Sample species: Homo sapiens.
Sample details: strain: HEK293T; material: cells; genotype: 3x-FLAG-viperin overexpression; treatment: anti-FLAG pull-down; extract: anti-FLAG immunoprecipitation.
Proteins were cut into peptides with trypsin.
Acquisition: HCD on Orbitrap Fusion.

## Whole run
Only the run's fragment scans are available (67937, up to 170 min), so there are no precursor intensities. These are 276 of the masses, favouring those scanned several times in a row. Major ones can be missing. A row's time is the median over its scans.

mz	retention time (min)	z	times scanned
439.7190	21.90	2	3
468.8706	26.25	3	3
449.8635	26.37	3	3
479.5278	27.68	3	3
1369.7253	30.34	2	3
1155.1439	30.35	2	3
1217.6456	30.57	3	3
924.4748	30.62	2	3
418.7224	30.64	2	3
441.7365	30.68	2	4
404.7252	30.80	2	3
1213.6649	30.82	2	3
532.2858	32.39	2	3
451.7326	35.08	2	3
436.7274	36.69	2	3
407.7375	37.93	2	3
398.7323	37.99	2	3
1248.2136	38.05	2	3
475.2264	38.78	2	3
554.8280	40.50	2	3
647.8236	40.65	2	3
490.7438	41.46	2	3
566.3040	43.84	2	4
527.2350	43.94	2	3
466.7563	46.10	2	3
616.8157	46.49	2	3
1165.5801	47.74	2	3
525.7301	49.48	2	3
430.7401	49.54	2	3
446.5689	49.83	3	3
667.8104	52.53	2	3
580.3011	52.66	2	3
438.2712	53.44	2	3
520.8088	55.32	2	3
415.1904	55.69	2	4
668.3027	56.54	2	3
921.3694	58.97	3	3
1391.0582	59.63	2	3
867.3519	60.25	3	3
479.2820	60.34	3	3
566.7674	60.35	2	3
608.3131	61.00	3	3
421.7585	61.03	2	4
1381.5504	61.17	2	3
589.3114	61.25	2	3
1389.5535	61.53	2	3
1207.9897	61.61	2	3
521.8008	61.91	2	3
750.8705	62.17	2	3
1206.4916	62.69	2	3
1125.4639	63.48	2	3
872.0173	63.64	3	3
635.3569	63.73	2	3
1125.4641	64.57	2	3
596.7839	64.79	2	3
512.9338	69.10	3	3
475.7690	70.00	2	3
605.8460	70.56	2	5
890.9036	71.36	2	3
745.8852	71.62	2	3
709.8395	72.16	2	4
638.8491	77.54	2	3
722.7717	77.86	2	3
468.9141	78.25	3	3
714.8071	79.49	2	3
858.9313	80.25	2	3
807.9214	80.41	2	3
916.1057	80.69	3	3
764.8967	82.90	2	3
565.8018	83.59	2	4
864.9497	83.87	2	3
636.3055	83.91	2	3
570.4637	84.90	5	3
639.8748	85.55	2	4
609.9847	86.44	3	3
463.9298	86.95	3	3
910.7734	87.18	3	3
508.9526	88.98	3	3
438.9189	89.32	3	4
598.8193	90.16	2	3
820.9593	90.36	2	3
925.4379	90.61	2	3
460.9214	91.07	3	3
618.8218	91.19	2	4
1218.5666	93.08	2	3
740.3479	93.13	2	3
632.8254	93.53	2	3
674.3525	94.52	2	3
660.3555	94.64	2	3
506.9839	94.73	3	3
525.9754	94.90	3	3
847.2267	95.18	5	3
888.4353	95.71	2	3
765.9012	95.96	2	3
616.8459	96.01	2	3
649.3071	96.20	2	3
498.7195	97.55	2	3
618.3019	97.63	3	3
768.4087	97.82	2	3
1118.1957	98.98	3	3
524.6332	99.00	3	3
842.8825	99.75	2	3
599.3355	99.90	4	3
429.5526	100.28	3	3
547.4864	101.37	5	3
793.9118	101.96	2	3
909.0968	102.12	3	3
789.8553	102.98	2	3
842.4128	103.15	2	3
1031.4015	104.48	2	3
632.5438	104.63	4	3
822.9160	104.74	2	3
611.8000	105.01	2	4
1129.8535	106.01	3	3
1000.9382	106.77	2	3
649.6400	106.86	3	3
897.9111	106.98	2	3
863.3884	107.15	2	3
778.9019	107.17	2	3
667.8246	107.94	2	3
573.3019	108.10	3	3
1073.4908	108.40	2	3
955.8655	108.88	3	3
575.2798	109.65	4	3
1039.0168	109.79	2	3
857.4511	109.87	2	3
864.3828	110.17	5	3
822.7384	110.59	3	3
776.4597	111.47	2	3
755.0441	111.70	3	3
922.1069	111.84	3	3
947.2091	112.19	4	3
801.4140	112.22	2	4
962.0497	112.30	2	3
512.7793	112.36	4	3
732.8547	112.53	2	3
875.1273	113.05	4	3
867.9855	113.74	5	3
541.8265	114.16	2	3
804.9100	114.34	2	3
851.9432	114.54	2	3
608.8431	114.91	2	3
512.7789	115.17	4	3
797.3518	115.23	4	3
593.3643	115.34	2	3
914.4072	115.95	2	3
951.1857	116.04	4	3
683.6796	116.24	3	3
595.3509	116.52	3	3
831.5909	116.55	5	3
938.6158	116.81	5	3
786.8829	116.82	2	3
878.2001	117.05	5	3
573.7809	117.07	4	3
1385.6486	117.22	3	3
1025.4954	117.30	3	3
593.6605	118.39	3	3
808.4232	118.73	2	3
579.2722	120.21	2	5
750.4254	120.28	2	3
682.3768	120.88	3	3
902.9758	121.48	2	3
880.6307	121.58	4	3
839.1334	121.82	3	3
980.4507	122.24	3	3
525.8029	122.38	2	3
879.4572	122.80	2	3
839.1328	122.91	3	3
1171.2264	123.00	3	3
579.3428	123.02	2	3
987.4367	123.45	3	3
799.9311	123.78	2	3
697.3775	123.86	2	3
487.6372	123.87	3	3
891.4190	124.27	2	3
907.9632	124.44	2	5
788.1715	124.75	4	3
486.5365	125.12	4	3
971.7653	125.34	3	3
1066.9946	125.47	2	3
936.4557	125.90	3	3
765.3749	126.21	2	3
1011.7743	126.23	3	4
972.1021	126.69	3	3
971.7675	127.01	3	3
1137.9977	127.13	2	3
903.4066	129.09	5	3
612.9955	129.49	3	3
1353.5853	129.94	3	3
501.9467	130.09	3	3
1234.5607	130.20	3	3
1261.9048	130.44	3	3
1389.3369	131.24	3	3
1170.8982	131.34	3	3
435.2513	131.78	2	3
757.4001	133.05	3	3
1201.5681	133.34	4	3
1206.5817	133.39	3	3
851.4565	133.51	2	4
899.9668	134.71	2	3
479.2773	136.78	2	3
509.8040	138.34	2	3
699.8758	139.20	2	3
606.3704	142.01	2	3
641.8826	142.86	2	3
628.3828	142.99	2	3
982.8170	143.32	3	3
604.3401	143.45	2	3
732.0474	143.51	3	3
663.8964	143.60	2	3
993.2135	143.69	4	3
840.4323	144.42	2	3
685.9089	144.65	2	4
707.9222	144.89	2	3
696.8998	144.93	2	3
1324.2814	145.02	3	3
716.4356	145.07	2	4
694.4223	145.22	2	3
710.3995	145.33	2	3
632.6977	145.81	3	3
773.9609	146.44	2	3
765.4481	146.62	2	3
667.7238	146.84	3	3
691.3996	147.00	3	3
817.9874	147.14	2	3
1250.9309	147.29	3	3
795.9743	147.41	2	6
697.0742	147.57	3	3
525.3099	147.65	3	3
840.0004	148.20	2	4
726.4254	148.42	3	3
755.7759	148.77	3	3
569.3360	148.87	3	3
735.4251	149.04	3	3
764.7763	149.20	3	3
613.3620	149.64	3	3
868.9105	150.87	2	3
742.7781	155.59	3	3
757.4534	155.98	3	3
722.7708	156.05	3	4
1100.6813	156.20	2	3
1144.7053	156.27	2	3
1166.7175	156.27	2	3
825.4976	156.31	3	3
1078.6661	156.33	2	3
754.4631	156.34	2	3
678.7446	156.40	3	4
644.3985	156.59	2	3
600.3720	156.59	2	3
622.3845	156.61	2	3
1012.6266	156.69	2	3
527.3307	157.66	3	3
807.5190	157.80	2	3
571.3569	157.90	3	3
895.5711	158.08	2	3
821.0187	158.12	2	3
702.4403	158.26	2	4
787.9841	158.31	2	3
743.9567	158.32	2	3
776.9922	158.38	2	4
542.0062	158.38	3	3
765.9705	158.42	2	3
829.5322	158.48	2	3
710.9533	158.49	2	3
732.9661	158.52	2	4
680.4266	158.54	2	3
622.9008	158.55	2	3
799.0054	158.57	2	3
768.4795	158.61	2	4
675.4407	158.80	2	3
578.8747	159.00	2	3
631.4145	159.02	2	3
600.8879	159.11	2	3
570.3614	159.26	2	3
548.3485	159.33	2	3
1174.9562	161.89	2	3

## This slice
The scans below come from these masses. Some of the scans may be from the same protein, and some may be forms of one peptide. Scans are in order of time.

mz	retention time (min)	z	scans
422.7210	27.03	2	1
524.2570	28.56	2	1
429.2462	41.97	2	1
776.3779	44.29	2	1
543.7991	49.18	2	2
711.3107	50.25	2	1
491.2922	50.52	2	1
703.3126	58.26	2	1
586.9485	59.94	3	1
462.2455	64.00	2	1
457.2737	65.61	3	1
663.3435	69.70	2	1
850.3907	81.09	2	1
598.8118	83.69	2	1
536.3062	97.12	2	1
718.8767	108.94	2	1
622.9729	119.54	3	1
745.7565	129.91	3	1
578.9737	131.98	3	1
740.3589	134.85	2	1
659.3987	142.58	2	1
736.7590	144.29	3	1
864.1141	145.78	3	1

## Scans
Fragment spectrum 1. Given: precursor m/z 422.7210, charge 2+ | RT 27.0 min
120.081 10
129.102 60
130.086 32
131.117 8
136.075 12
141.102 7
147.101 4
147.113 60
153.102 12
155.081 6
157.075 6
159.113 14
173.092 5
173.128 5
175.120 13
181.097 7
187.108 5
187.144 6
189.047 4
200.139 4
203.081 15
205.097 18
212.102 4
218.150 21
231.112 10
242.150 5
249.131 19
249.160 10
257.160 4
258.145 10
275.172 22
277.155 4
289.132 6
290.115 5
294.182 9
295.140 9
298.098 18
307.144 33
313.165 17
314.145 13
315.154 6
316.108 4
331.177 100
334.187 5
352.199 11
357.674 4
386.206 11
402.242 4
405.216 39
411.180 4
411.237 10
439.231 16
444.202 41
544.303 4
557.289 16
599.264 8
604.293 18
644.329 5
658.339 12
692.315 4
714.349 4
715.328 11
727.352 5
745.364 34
First choice: VSTLHC[Carbamidomethyl]K
Confidence in the match: confident
Source protein: Protein MMS22-like (MMS22L, Q6ZRQ5)
Fragment annotation: 147.113 (y1), 129.102 (y1-H2O), 444.202 (y3), 745.364 (y6), 307.144 (y2), 130.086 (y1-NH3), 557.289 (y4), 439.231 (internal-STLH), 159.113 (a2), 658.339 (y5), 352.199 (internal-TLH), 289.132 (y2-H2O), 187.108 (b2), 290.115 (y2-NH3), 727.352 (y6-H2O), 334.187 (internal-TLH-H2O), 411.180 (internal-LHC[Carbamidomethyl])

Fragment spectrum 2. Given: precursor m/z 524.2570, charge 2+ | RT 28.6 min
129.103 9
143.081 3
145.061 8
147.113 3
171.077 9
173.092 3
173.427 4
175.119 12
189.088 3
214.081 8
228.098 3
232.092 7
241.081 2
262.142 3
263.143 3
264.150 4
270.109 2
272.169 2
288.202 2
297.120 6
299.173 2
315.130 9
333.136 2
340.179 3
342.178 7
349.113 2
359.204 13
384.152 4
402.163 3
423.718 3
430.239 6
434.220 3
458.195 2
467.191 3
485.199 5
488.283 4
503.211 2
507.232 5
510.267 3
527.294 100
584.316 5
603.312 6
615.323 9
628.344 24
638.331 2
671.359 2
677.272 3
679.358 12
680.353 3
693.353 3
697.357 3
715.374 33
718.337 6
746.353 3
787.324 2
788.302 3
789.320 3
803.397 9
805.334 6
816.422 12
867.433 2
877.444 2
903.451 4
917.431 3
First choice: SGSTESLNPR
Confidence in the match: probable
Source protein: Conserved oligomeric Golgi complex subunit 3 (COG3, Q96JB2)
Fragment annotation: 715.374 (y6), 816.422 (y7), 175.119 (y1), 315.130 (b4-H2O), 214.081 (b3-H2O), 145.061 (b2), 232.092 (b3), 903.451 (y8), 697.357 (y6-H2O), 272.169 (y2), 333.136 (b4)

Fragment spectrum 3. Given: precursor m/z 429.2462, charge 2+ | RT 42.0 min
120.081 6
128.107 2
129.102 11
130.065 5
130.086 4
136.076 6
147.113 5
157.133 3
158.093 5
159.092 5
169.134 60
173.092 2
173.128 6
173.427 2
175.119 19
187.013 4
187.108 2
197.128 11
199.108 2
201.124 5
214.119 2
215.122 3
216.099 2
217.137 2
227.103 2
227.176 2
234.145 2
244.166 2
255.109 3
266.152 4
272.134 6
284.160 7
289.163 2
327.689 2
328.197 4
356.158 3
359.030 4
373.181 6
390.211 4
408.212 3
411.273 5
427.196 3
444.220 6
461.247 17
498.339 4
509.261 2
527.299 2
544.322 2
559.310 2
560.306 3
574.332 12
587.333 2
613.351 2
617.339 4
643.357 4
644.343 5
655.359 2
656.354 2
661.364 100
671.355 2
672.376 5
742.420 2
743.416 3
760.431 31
First choice: PVSIATNR
Confidence in the match: confident
Source protein: Nuclear pore complex protein Nup153 (NUP153, P49790)
Fragment annotation: 661.364 (y6), 169.134 (a2), 760.431 (y7), 175.119 (y1), 461.247 (y4), 574.332 (y5), 197.128 (b2), 284.160 (b3), 173.128 (internal-SI-CO), 272.134 (y2-NH3), 444.220 (y4-NH3), 373.181 (y3-NH3), 158.093 (y1-NH3), 644.343 (y6-NH3), 201.124 (internal-SI), 390.211 (y3), 266.152 (b3-H2O), 643.357 (y6-H2O), 216.099 (internal-TN), 742.420 (y7-H2O), 173.092 (internal-AT), 289.163 (y2), 187.108 (internal-VS)

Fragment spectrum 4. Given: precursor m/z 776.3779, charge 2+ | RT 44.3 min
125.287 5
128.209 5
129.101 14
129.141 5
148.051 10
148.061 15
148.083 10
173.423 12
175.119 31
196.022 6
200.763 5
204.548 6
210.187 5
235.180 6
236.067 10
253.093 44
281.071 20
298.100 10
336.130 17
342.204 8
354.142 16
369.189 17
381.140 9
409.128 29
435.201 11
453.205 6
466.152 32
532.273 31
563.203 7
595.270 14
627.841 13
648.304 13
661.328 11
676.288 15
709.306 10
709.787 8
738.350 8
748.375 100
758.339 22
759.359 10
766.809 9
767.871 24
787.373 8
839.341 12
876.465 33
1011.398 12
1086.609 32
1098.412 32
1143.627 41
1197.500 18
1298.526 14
First choice: C[Pyro-carbamidomethyl]HQGPIKPYQQGR
Confidence in the match: likely
Source protein: Nuclear pore complex protein Nup153 (NUP153, P49790), if the peptide is right
Fragment annotation: 748.375 (y6), 1143.627 (y10), 876.465 (y7), 1086.609 (y9), 466.152 (b4), 175.119 (y1), 409.128 (b3), 767.871 (precursor-NH3(2+)), 281.071 (b2), 676.288 (b6), 563.203 (b5)

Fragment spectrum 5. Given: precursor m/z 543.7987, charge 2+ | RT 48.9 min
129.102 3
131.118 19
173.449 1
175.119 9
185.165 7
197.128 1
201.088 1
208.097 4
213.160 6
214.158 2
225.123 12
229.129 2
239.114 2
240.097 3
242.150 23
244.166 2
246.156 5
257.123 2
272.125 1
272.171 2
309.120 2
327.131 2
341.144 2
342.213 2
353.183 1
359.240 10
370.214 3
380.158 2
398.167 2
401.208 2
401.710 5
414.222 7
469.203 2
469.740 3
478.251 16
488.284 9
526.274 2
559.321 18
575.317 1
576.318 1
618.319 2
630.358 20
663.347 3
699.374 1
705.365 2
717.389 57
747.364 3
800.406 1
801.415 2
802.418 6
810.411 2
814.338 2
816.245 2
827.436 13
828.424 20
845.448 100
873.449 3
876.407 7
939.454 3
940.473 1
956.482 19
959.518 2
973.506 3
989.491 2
First choice: LQGATQLNNK
Confidence in the match: confident
Source protein: Histone deacetylase 3 (HDAC3, O15379)
Fragment annotation: 845.448 (y8), 717.389 (y6), 242.150 (b2), 828.424 (y8-NH3), 956.482 (y9-NH3), 478.251 (y9-H2O(2+)), 827.436 (y8-H2O), 225.123 (b2-NH3), 488.284 (y4), 414.222 (y8-H2O(2+)), 129.102 (y1-H2O), 973.506 (y9), 257.123 (internal-QGA), 214.158 (a2), 699.374 (y6-H2O), 353.183 (b4-NH3)

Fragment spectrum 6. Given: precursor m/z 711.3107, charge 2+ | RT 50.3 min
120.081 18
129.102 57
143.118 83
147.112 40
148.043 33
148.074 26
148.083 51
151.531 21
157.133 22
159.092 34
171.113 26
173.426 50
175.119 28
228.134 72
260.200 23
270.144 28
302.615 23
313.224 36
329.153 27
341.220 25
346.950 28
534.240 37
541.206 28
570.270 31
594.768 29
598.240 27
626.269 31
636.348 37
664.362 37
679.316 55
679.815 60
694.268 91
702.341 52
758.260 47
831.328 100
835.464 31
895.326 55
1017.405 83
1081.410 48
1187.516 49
First choice: AVGIWHC[Carbamidomethyl]GSC[Carbamidomethyl]M[Oxidation]K
Confidence in the match: confident
Source protein: Large ribosomal subunit protein eL43 (RPL37A, P61513)
Fragment annotation: 831.328 (y7-CH4SO), 694.268 (y6-CH4SO), 1017.405 (y8-CH4SO), 143.118 (a2), 228.134 (b3), 679.815 (precursor-CH4SO(2+) 13C), 129.102 (y1-H2O), 679.316 (precursor-CH4SO(2+)), 895.326 (y7), 1187.516 (y10-CH4SO), 1081.410 (y8), 758.260 (y6), 147.112 (y1), 534.240 (y5-CH4SO), 664.362 (b6), 313.224 (a4), 159.092 (Imm-W), 626.269 (y10(2+)), 541.206 (y4), 598.240 (y5), 171.113 (b2), 341.220 (b4)

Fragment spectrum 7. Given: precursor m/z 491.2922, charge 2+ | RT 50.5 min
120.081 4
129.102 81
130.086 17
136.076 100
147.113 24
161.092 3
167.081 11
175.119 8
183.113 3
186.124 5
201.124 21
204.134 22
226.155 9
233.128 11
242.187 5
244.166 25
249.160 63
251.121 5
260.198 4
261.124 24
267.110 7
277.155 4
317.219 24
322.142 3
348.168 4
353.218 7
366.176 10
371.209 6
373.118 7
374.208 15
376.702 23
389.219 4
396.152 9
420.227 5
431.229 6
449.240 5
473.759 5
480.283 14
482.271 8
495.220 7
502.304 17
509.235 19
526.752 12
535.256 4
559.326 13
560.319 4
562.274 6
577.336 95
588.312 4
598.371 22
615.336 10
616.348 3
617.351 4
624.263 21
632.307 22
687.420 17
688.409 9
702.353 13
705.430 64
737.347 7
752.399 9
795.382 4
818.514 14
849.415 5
First choice: YIKPYLGK
Confidence in the match: confident
Source protein: Protein MMS22-like (MMS22L, Q6ZRQ5)
Fragment annotation: 136.076 (Imm-Y), 577.336 (y5), 129.102 (y1-H2O), 705.430 (y6), 249.160 (a2), 317.219 (y3), 147.113 (y1), 261.124 (internal-PY), 204.134 (y2), 130.086 (y1-NH3), 502.304 (b4), 374.208 (internal-PYL), 480.283 (y4), 818.514 (y7), 233.128 (internal-PY-CO), 226.155 (internal-KP), 688.409 (y6-NH3), 353.218 (y6(2+)), 431.229 (internal-PYLG), 186.124 (y2-H2O), 242.187 (internal-IK), 389.219 (internal-KPY), 277.155 (b2)
Probable co-eluting peptide: DIHEELPK [z=2] - 244.166 (y2), 366.176 (b3), 495.220 (b4), 615.336 (y5), 624.263 (b5), 737.347 (b6), 752.399 (y6)

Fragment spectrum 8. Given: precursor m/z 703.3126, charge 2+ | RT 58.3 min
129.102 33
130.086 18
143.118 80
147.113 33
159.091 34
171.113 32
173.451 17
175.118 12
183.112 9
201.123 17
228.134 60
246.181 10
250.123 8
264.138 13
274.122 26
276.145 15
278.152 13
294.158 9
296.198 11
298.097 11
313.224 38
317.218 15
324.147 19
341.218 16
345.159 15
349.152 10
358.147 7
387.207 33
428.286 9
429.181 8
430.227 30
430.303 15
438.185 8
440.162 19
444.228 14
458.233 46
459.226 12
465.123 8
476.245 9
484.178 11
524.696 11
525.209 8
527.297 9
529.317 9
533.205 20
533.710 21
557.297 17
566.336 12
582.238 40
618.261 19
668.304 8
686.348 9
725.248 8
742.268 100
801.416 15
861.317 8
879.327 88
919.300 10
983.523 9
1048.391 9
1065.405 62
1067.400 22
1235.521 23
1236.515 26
Compared with scan 6, this peptide measures about 16.00 Da lighter. The peaks in common include that scan's b2, b3, b4 and y1. Moved by the same mass, divided by the ion's charge: that scan's y5 to 582.238, y6 to 742.268, y7 to 879.327, y8 to 1065.405, y10(2+) to 618.261.
First choice: AVGIWHC[Carbamidomethyl]GSC[Carbamidomethyl]MK
Confidence in the match: confident
Source protein: Large ribosomal subunit protein eL43 (RPL37A, P61513)
Fragment annotation: 742.268 (y6), 879.327 (y7), 143.118 (a2), 1065.405 (y8), 228.134 (b3), 582.238 (y5), 313.224 (a4), 159.091 (Imm-W), 147.113 (y1), 129.102 (y1-H2O), 171.113 (b2), 1236.515 (y10 13C), 1235.521 (y10), 533.710 (y8(2+) 13C), 533.205 (y8(2+)), 324.147 (internal-WH), 440.162 (y7(2+)), 618.261 (y10(2+)), 130.086 (y1-NH3), 341.218 (b4), 278.152 (y2), 524.696 (y8-NH3(2+)), 484.178 (internal-WHC[Carbamidomethyl]), 298.097 (internal-HC[Carbamidomethyl]), 527.297 (b5), 465.123 (internal-C[Carbamidomethyl]GSC[Carbamidomethyl]), 725.248 (y6-NH3), 861.317 (y7-H2O), 438.185 (y3)

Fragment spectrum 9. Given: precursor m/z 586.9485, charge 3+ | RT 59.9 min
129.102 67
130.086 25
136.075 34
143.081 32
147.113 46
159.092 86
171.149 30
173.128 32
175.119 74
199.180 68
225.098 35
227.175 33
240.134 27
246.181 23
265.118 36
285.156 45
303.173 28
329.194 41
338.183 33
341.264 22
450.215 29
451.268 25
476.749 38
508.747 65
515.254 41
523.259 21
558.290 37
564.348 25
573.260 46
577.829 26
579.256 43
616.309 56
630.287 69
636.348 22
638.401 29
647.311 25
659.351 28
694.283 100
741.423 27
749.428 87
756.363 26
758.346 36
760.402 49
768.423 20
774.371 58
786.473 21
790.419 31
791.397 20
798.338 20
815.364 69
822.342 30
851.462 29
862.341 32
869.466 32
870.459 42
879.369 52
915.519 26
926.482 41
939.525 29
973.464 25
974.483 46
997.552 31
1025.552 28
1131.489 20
First choice: LLSHLGQMGQDEM[Oxidation]QR
Confidence in the match: confident
Source protein: Protein MMS22-like (MMS22L, Q6ZRQ5)
Fragment annotation: 694.283 (y5), 749.428 (b7), 175.119 (y1), 630.287 (y5-CH4SO), 815.364 (y7-CH4SO), 199.180 (a2), 879.369 (y7), 579.256 (y4), 515.254 (y4-CH4SO), 758.346 (y6-CH4SO), 227.175 (b2), 338.183 (internal-LSH), 862.341 (y7-NH3), 822.342 (y6), 450.215 (y3), 303.173 (y2), 451.268 (b4), 564.348 (b5), 1131.489 (y10-CH4SO)

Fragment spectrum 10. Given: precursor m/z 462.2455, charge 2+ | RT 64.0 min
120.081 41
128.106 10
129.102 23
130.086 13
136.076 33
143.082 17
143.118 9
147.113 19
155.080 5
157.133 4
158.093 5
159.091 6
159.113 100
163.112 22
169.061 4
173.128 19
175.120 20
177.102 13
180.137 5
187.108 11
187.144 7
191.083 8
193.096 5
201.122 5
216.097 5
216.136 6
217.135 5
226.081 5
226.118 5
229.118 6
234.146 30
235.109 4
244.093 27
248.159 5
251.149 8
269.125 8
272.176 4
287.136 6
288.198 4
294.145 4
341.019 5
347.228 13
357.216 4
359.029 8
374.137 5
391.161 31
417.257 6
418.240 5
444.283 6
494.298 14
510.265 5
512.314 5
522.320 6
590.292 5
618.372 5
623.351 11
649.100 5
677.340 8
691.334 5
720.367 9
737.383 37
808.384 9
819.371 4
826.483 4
First choice: SVNEFLSK
Confidence in the match: confident
Source protein: DnaJ homolog subfamily C member 14 (DNAJC14, Q6Y2X3)
Fragment annotation: 159.113 (a2), 120.081 (Imm-F), 737.383 (y6), 391.161 (internal-NEF), 234.146 (y2), 244.093 (internal-NE), 129.102 (y1-H2O), 173.128 (internal-LS-CO), 147.113 (y1), 494.298 (y4), 130.086 (y1-NH3), 347.228 (y3), 187.108 (b2), 216.136 (y2-H2O), 201.122 (internal-LS), 226.081 (internal-NE-H2O), 216.097 (internal-NE-CO)

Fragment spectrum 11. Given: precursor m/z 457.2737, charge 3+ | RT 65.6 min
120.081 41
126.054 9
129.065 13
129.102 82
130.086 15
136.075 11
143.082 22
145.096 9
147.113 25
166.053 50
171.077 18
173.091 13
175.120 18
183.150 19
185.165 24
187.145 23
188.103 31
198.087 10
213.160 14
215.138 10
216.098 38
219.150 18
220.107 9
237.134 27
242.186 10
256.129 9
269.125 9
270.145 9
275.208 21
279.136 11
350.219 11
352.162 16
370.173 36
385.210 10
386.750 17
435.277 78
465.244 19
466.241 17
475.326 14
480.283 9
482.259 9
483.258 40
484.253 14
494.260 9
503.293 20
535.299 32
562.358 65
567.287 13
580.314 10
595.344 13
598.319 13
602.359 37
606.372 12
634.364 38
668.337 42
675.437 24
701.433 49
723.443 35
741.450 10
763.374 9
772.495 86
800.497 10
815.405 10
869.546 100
First choice: NTATIPPISSLKK
Confidence in the match: confident
Source protein: Protein MMS22-like (MMS22L, Q6ZRQ5)
Fragment annotation: 869.546 (y8), 772.495 (y7), 129.102 (y1-H2O), 435.277 (y8(2+)), 562.358 (y5), 483.258 (b5-H2O), 216.098 (b2), 370.173 (b4-H2O), 188.103 (a2), 147.113 (y1), 675.437 (y6), 187.145 (internal-TI-CO), 275.208 (y2), 386.750 (y7(2+)), 130.086 (y1-NH3), 475.326 (y4), 173.091 (internal-TA), 595.344 (internal-PPISSL), 598.319 (b6), 198.087 (b2-H2O), 580.314 (b6-H2O), 242.186 (internal-LK), 385.210 (internal-PISS), 215.138 (internal-TI), 269.125 (b3-H2O), 145.096 (internal-TA-CO), 482.259 (internal-PPISS)
Probable co-eluting peptide: VFTTGFSR [z=2] - 175.120 (y1), 466.241 (y4), 567.287 (y5), 668.337 (y6), 815.405 (y7)

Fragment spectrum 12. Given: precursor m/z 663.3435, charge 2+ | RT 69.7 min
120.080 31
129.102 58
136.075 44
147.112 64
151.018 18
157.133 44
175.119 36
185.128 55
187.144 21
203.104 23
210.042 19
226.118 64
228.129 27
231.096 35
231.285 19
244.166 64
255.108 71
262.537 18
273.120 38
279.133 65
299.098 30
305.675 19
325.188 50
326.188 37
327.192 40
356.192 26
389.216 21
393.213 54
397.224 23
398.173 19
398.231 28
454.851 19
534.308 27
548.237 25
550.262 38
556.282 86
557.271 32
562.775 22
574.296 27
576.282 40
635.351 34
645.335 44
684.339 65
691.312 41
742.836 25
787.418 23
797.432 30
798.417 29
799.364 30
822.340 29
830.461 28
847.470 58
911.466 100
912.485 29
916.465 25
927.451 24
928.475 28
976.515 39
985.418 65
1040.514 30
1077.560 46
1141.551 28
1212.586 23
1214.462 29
First choice: LATENLQYM[Oxidation]VK
Confidence in the match: confident
Source protein: Protein MMS22-like (MMS22L, Q6ZRQ5)
Fragment annotation: 911.466 (y7), 556.282 (y4), 684.339 (y5), 147.112 (y1), 129.102 (y1-H2O), 847.470 (y7-CH4SO), 185.128 (b2), 393.213 (y3), 1077.560 (y9-CH4SO), 157.133 (a2), 136.075 (Imm-Y), 976.515 (y8-CH4SO), 1040.514 (y8), 797.432 (y6), 1141.551 (y9), 356.192 (internal-NLQ), 1212.586 (y10), 562.775 (y9-NH3(2+))

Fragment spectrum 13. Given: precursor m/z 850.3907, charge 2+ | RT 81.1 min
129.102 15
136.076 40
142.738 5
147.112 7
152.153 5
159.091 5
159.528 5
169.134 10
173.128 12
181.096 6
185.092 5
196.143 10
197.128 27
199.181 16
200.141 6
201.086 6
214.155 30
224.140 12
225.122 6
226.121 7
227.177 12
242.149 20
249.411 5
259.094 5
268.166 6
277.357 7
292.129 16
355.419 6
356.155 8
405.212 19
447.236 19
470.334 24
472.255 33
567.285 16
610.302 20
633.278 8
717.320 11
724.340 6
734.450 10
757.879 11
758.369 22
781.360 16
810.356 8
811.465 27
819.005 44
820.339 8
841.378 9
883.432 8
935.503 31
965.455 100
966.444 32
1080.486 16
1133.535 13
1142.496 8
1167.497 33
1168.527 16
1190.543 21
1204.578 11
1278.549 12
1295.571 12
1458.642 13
First choice: QLYQSDPSGNYGGWK
Confidence in the match: confident
Source protein: Proteasome subunit alpha type-4 (PSMA4, P25789)
Fragment annotation: 965.455 (y9), 136.076 (Imm-Y), 1167.497 (y11), 214.155 (a2), 610.302 (y5), 242.149 (b2), 447.236 (y4), 405.212 (b3), 1080.486 (y10), 781.360 (y7), 292.129 (internal-YQ), 129.102 (y1-H2O), 1458.642 (y13), 224.140 (b2-H2O), 1295.571 (y12), 1278.549 (y12-NH3), 717.320 (b6-H2O), 841.378 (precursor-H2O(2+)), 356.155 (internal-PSGN), 147.112 (y1), 724.340 (y6), 225.122 (b2-NH3), 159.091 (Imm-W), 185.092 (internal-PS)

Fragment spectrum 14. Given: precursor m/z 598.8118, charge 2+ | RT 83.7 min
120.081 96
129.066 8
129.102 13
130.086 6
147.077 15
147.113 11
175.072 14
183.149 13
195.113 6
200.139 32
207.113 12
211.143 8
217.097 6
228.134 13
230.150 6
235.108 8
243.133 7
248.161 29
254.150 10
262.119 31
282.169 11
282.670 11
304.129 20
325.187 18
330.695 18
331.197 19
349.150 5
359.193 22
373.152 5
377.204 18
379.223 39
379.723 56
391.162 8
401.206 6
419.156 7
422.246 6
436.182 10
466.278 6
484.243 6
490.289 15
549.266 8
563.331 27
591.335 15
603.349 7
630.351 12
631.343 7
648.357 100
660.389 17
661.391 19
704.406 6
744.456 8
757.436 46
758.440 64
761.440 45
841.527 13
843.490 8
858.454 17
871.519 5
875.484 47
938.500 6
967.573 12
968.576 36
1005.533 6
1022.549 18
First choice: SSFNLGTIETK
Confidence in the match: confident
Source protein: Nuclear pore complex protein Nup153 (NUP153, P49790)
Fragment annotation: 648.357 (y6), 120.081 (Imm-F), 875.484 (y8), 761.440 (y7), 262.119 (internal-FN), 248.161 (y2), 359.193 (y3-H2O), 304.129 (b3-H2O), 377.204 (y3), 1022.549 (y9), 858.454 (y8-NH3), 490.289 (y4), 147.077 (a2), 591.335 (y5), 175.072 (b2), 129.102 (y1-H2O), 207.113 (internal-SF-CO), 630.351 (y6-H2O), 147.113 (y1), 436.182 (b4), 549.266 (b5), 235.108 (internal-SF), 243.133 (internal-IE), 419.156 (b4-NH3), 217.097 (internal-SF-H2O), 1005.533 (y9-NH3), 230.150 (y2-H2O), 130.086 (y1-NH3), 401.206 (internal-GTIE), 349.150 (internal-SFN)
Probable co-eluting peptide: NLPLPPPPPPR [z=2] - 228.134 (b2), 325.187 (b3), 466.278 (y4), 563.331 (y5), 757.436 (y7), 967.573 (y9)

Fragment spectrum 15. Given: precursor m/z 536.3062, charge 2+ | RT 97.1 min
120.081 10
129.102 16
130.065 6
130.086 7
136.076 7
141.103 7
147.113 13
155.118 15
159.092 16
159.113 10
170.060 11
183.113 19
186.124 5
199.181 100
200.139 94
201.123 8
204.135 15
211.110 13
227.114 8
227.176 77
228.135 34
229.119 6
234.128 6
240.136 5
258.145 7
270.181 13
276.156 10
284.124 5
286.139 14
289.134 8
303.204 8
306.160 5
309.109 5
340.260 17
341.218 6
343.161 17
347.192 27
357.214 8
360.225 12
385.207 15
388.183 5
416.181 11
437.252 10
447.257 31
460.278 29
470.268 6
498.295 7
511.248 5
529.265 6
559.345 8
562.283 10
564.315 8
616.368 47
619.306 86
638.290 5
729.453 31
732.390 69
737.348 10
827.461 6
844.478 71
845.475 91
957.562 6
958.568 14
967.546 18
First choice: NLDIGVLAEK
Confidence in the match: confident
Source protein: Protein MMS22-like (MMS22L, Q6ZRQ5)
Fragment annotation: 200.139 (a2), 844.478 (y8), 616.368 (y6), 228.135 (b2), 729.453 (y7), 460.278 (y4), 347.192 (y3), 343.161 (b3), 129.102 (y1-H2O), 385.207 (internal-DIGV), 286.139 (internal-DIG), 270.181 (internal-IGV), 147.113 (y1), 211.110 (b2-NH3), 276.156 (y2), 559.345 (y5), 258.145 (y2-H2O), 130.086 (y1-NH3), 341.218 (internal-GVLA), 957.562 (y9)

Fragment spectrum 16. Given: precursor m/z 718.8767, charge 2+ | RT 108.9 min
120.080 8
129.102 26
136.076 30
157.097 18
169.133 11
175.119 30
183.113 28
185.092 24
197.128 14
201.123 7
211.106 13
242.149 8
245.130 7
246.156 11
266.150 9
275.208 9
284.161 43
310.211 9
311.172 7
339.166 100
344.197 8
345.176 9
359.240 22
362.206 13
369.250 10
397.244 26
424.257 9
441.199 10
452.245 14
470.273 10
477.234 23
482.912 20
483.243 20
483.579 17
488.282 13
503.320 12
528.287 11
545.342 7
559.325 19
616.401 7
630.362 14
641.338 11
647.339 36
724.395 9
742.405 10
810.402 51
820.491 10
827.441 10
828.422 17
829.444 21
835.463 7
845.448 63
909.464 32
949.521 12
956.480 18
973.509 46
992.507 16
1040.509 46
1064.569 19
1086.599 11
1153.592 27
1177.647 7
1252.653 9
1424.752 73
First choice: SPVLMVYGLDQSK
Confidence in the match: confident
Source protein: Heterogeneous nuclear ribonucleoprotein L (HNRNPL, P14866)
Fragment annotation: 810.402 (y7), 1040.509 (y9), 284.161 (b3), 647.339 (y6), 909.464 (y8), 136.076 (Imm-Y), 1153.592 (y10), 129.102 (y1-H2O), 397.244 (b4), 185.092 (b2), 477.234 (y4), 157.097 (a2), 362.206 (y3), 528.287 (b5), 369.250 (a4), 266.150 (b3-H2O), 310.211 (internal-PVL), 345.176 (y3-NH3), 1252.653 (y11), 344.197 (y3-H2O)

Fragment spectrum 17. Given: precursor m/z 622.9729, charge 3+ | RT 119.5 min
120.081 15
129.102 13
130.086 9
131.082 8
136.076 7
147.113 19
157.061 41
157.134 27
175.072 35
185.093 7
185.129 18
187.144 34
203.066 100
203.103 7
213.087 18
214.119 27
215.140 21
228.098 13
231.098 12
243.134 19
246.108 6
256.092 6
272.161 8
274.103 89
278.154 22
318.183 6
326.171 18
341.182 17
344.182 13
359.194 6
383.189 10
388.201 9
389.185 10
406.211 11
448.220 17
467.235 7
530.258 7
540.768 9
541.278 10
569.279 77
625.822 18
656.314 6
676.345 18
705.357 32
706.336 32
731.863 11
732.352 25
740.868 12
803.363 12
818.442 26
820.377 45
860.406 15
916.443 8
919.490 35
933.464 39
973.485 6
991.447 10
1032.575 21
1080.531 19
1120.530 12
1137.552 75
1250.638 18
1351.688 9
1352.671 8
First choice: SDALETLGFLNHYQMK
Confidence in the match: confident
Source protein: Heterogeneous nuclear ribonucleoprotein L (HNRNPL, P14866)
Fragment annotation: 203.066 (b2), 274.103 (b3), 569.279 (y4), 1137.552 (y9), 820.377 (y6), 933.464 (y7), 175.072 (a2), 187.144 (internal-TL-CO), 706.336 (y5), 157.134 (internal-AL-CO), 732.352 (y12-NH3(2+)), 278.154 (y2), 215.140 (internal-TL), 1080.531 (y8), 147.113 (y1), 243.134 (internal-LE), 625.822 (y10(2+)), 326.171 (internal-LET-H2O), 185.129 (internal-AL), 1250.638 (y10), 676.345 (y11(2+)), 213.087 (internal-ET-H2O), 120.081 (Imm-F), 129.102 (y1-H2O), 344.182 (internal-LET), 740.868 (y12(2+)), 1120.530 (y9-NH3), 231.098 (internal-ET), 731.863 (y12-H2O(2+)), 406.211 (y3), 389.185 (y3-NH3), 540.768 (y8(2+)), 388.201 (y3-H2O), 1351.688 (y11), 130.086 (y1-NH3), 916.443 (b9-H2O), 272.161 (internal-TLG), 467.235 (y7(2+)), 203.103 (internal-ET-CO), 136.076 (Imm-Y), 318.183 (internal-LGF), 246.108 (a3), 256.092 (b3-H2O)
Probable co-eluting peptide: VNLTLGSIWDK [z=2] - 214.119 (b2), 448.220 (y3), 705.357 (y6), 818.442 (y7), 919.490 (y8), 1032.575 (y9)

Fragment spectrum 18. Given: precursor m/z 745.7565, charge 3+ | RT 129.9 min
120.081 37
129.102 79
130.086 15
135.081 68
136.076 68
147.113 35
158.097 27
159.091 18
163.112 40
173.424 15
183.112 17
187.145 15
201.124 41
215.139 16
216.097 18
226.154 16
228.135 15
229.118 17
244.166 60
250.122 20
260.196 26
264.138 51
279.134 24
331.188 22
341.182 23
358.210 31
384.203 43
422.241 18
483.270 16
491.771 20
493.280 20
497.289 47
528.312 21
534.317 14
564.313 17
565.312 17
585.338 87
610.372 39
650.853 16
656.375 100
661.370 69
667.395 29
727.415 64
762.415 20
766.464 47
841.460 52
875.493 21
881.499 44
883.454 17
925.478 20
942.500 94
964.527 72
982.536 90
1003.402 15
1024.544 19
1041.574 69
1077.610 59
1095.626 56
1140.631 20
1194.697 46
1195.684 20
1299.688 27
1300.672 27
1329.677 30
First choice: VFHLLGVDTLVVTNAAGGLNPK
Confidence in the match: confident
Source protein: Purine nucleoside phosphorylase (PNP, P00491)
Fragment annotation: 656.375 (y7), 942.500 (y10), 982.536 (b9), 585.338 (y6), 129.102 (y1-H2O), 964.527 (b9-H2O), 1041.574 (y11), 727.415 (y8), 244.166 (y2), 1077.610 (b10-H2O), 1095.626 (b10), 841.460 (y9), 766.464 (b7), 497.289 (b4), 1194.697 (b11), 881.499 (b8), 384.203 (b3), 201.124 (internal-VT), 610.372 (b5), 120.081 (Imm-F), 147.113 (y1), 358.210 (y3), 667.395 (b6), 341.182 (y3-NH3), 528.312 (y5), 925.478 (y10-NH3), 1140.631 (y12), 491.771 (b9(2+)), 1024.544 (y11-NH3), 216.097 (internal-TN), 183.112 (internal-VT-H2O), 215.139 (internal-TL), 226.154 (y2-H2O), 130.086 (y1-NH3), 187.145 (internal-TL-CO), 228.135 (internal-LN)

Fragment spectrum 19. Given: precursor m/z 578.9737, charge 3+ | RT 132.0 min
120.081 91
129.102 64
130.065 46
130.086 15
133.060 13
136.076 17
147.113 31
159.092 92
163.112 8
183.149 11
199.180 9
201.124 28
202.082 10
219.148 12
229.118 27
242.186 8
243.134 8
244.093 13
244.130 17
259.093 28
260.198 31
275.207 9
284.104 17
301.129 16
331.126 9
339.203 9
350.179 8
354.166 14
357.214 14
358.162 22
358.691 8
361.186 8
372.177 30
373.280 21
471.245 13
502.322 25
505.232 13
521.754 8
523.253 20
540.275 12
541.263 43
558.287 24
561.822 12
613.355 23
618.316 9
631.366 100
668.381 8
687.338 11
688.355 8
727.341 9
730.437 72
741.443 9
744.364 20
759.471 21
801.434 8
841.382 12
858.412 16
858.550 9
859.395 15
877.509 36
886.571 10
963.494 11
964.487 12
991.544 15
First choice: KVESNWNFVEELLK
Confidence in the match: confident
Source protein: Protein MMS22-like (MMS22L, Q6ZRQ5)
Fragment annotation: 631.366 (y5), 159.092 (Imm-W), 120.081 (Imm-F), 730.437 (y6), 129.102 (y1-H2O), 541.263 (b5-NH3), 877.509 (y7), 147.113 (y1), 260.198 (y2), 372.177 (internal-EEL), 259.093 (internal-EE), 201.124 (internal-VE-CO), 229.118 (internal-VE), 502.322 (y4), 558.287 (b5), 613.355 (y5-H2O), 358.162 (internal-VEE), 373.280 (y3), 744.364 (b6), 301.129 (internal-NW), 858.412 (b7), 991.544 (y8), 130.086 (y1-NH3), 357.214 (b3), 354.166 (internal-EEL-H2O), 505.232 (internal-FVEE), 471.245 (internal-VEEL), 540.275 (b5-H2O), 841.382 (b7-NH3), 202.082 (internal-SN), 331.126 (internal-ESN), 727.341 (b6-NH3), 339.203 (b3-H2O), 243.134 (internal-EL), 242.186 (y2-H2O), 361.186 (internal-NFV)

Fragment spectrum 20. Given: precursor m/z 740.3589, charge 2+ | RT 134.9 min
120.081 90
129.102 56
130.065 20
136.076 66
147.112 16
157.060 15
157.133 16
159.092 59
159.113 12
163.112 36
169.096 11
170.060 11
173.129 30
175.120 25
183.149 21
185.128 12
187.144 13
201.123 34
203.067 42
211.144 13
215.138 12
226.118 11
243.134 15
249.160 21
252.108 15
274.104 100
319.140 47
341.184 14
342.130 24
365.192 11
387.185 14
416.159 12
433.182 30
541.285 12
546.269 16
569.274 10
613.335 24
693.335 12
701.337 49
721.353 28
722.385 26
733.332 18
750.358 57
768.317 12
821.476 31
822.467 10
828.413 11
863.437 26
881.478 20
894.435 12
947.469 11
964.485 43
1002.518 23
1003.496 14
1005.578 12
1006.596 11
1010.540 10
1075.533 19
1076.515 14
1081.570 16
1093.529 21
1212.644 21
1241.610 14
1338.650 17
Against scan 17, the neutral mass is about 387.19 Da lighter. Shared peaks include scan 17's b2 and b3. Shifted by that mass: scan 17's y5 to 319.140 (y2 here), y6 to 433.182 (y3 here), y7 to 546.269 (y4 here), y8 to 693.335 (y5 here), y9 to 750.358 (y6 here).
First choice: SDALETLGFLNHY
Confidence in the match: confident
Source protein: Heterogeneous nuclear ribonucleoprotein L (HNRNPL, P14866)
Fragment annotation: 274.104 (b3), 120.081 (Imm-F), 136.076 (Imm-Y), 750.358 (y6), 319.140 (y2), 964.485 (y8), 203.067 (b2), 433.182 (y3), 863.437 (y7), 1093.529 (y9), 1075.533 (y9-H2O), 733.332 (y6-NH3), 546.269 (y4), 157.133 (internal-AL-CO), 243.134 (internal-LE), 252.108 (internal-NH), 1076.515 (y9-NH3), 387.185 (b4), 187.144 (internal-TL-CO), 185.128 (internal-AL), 215.138 (internal-TL), 416.159 (y3-NH3), 693.335 (y5), 947.469 (y8-NH3), 365.192 (internal-LNH)

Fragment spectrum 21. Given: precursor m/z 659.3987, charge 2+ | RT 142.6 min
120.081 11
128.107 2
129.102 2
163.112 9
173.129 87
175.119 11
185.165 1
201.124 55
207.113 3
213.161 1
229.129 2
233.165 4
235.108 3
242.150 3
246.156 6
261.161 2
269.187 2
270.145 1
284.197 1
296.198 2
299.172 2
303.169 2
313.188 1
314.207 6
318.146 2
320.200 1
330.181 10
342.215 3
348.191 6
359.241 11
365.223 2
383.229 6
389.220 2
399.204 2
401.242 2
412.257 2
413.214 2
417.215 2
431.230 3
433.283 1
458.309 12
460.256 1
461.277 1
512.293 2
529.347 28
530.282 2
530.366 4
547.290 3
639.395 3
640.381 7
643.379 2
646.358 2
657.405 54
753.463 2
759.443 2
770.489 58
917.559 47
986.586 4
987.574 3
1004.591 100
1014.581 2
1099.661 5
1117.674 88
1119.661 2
First choice: TVLSFLQAVLAR
Confidence in the match: confident
Source protein: Protein MMS22-like (MMS22L, Q6ZRQ5)
Fragment annotation: 1004.591 (y9), 1117.674 (y10), 173.129 (a2), 770.489 (y7), 201.124 (b2), 657.405 (y6), 917.559 (y8), 529.347 (y5), 458.309 (y4), 359.241 (y3), 120.081 (Imm-F), 175.119 (y1), 330.181 (internal-LSF-H2O), 640.381 (y6-NH3), 314.207 (b3), 246.156 (y2), 383.229 (b4-H2O), 348.191 (internal-LSF), 1099.661 (y10-H2O), 233.165 (internal-FL-CO), 986.586 (y9-H2O), 235.108 (internal-SF), 207.113 (internal-SF-CO), 242.150 (internal-LQ), 342.215 (y3-NH3), 229.129 (y2-NH3), 261.161 (internal-FL), 389.220 (internal-FLQ), 296.198 (b3-H2O), 753.463 (y7-NH3), 299.172 (internal-QAV), 401.242 (b4), 412.257 (internal-LQAV), 643.379 (b6-H2O), 185.165 (internal-VL-CO), 313.188 (internal-LQA), 284.197 (internal-AVL), 460.256 (internal-FLQA), 461.277 (internal-LSFL), 213.161 (internal-VL)

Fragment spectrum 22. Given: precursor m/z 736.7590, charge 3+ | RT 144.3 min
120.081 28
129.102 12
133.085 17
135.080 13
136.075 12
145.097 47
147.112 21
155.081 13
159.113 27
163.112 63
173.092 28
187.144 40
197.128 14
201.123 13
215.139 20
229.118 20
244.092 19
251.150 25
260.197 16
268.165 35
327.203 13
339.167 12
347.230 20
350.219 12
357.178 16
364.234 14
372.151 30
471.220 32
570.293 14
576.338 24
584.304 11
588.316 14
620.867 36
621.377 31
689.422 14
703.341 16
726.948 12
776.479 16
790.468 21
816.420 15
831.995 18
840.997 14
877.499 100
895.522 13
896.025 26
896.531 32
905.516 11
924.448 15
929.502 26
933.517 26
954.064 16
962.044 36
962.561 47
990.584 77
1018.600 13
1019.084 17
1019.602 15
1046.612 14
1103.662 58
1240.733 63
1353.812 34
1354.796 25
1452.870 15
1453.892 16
First choice: ATLDQQVVIHLISTLTQSLK
Confidence in the match: confident
Source protein: Protein MMS22-like (MMS22L, Q6ZRQ5)
Fragment annotation: 877.499 (y8), 990.584 (y9), 1240.733 (y11), 1103.662 (y10), 145.097 (a2), 187.144 (internal-TL-CO), 620.867 (y11(2+)), 962.044 (y17(2+)), 268.165 (b3-H2O), 1353.812 (y12), 896.531 (y16-NH3(2+) 13C), 471.220 (internal-DQQV), 372.151 (internal-DQQ), 173.092 (b2), 896.025 (y16-NH3(2+)), 251.150 (internal-IH), 576.338 (y5), 790.468 (y7), 147.112 (y1), 215.139 (internal-TL), 347.230 (y3), 229.118 (internal-LD), 244.092 (internal-DQ), 831.995 (y15-NH3(2+)), 357.178 (internal-LDQ), 776.479 (y14(2+)), 260.197 (y2), 1452.870 (y13), 689.422 (y6), 364.234 (internal-IHL), 197.128 (internal-TL-H2O), 1018.600 (y18(2+)), 155.081 (b2-H2O), 201.123 (internal-IS), 895.522 (y16-H2O(2+)), 327.203 (internal-QVV), 726.948 (y13(2+)), 129.102 (y1-H2O), 350.219 (internal-VIH)

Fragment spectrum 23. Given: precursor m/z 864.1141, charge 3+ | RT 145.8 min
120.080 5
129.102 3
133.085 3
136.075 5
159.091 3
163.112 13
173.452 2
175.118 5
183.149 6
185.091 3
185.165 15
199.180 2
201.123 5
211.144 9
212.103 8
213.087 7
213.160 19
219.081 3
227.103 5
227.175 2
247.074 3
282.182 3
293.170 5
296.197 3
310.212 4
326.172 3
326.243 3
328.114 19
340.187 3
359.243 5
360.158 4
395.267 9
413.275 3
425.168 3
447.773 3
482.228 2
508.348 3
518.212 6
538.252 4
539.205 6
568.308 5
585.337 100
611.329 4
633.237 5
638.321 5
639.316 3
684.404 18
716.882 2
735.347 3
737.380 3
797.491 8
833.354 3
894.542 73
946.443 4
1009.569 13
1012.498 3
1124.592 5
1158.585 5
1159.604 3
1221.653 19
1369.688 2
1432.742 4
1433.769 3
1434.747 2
First choice: IPLFNTDVDNLEGKTPPVFASEGK with an M+2 precursor
Confidence in the match: unlikely
Source protein: Pseudouridylate synthase 7 homolog (PUS7, Q96PZ0), if the peptide is right
Fragment annotation: 585.337 (b5), 211.144 (b2), 183.149 (a2), 638.321 (y6), 120.080 (Imm-F), 568.308 (b5-NH3), 737.380 (y7), 129.102 (y1-H2O)

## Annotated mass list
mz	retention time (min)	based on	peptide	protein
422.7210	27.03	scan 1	VSTLHC[Carbamidomethyl]K	MMS22L
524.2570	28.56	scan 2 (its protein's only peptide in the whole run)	SGSTESLNPR	COG3 (rests on one peptide)
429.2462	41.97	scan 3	PVSIATNR	NUP153
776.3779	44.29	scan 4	C[Pyro-carbamidomethyl]HQGPIKPYQQGR (uncertain)	NUP153, if the peptide is right
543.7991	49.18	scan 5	LQGATQLNNK	HDAC3
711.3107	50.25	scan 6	AVGIWHC[Carbamidomethyl]GSC[Carbamidomethyl]M[Oxidation]K	RPL37A
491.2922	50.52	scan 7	YIKPYLGK	MMS22L
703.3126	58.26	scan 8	AVGIWHC[Carbamidomethyl]GSC[Carbamidomethyl]MK	RPL37A
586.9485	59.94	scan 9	LLSHLGQMGQDEM[Oxidation]QR	MMS22L
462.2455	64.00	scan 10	SVNEFLSK	DNAJC14
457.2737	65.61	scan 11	NTATIPPISSLKK	MMS22L
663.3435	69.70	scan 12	LATENLQYM[Oxidation]VK	MMS22L
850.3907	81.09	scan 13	QLYQSDPSGNYGGWK	PSMA4
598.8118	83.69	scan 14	SSFNLGTIETK	NUP153
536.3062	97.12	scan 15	NLDIGVLAEK	MMS22L
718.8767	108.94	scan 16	SPVLMVYGLDQSK	HNRNPL
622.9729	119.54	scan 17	SDALETLGFLNHYQMK	HNRNPL
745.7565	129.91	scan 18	VFHLLGVDTLVVTNAAGGLNPK	PNP
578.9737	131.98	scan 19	KVESNWNFVEELLK	MMS22L
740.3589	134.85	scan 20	SDALETLGFLNHY	HNRNPL
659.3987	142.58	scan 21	TVLSFLQAVLAR	MMS22L
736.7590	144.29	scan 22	ATLDQQVVIHLISTLTQSLK	MMS22L
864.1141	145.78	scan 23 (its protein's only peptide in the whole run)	IPLFNTDVDNLEGKTPPVFASEGK with an M+2 precursor (only a guess)	PUS7, if the peptide is right (rests on one peptide)

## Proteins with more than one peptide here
- Scans 1, 7, 9, 11, 12, 15, 19, 21 and 22: 9 peptides of Protein MMS22-like (MMS22L, Q6ZRQ5). These scans cover residues 116-122, 375-388, 585-594, 667-678, 925-932, 1055-1067, 1132-1142, 1183-1202 and 1223-1237 of its 1243 residues.
- Scans 3 and 14: 2 peptides of Nuclear pore complex protein Nup153 (NUP153, P49790). These scans cover residues 372-379 and 1046-1056 of its 1475 residues. Scan 4 may belong here too.
- Scans 16, 17 and 20: 3 peptides of Heterogeneous nuclear ribonucleoprotein L (HNRNPL, P14866). These scans cover residues 381-393 and 553-568 of its 589 residues.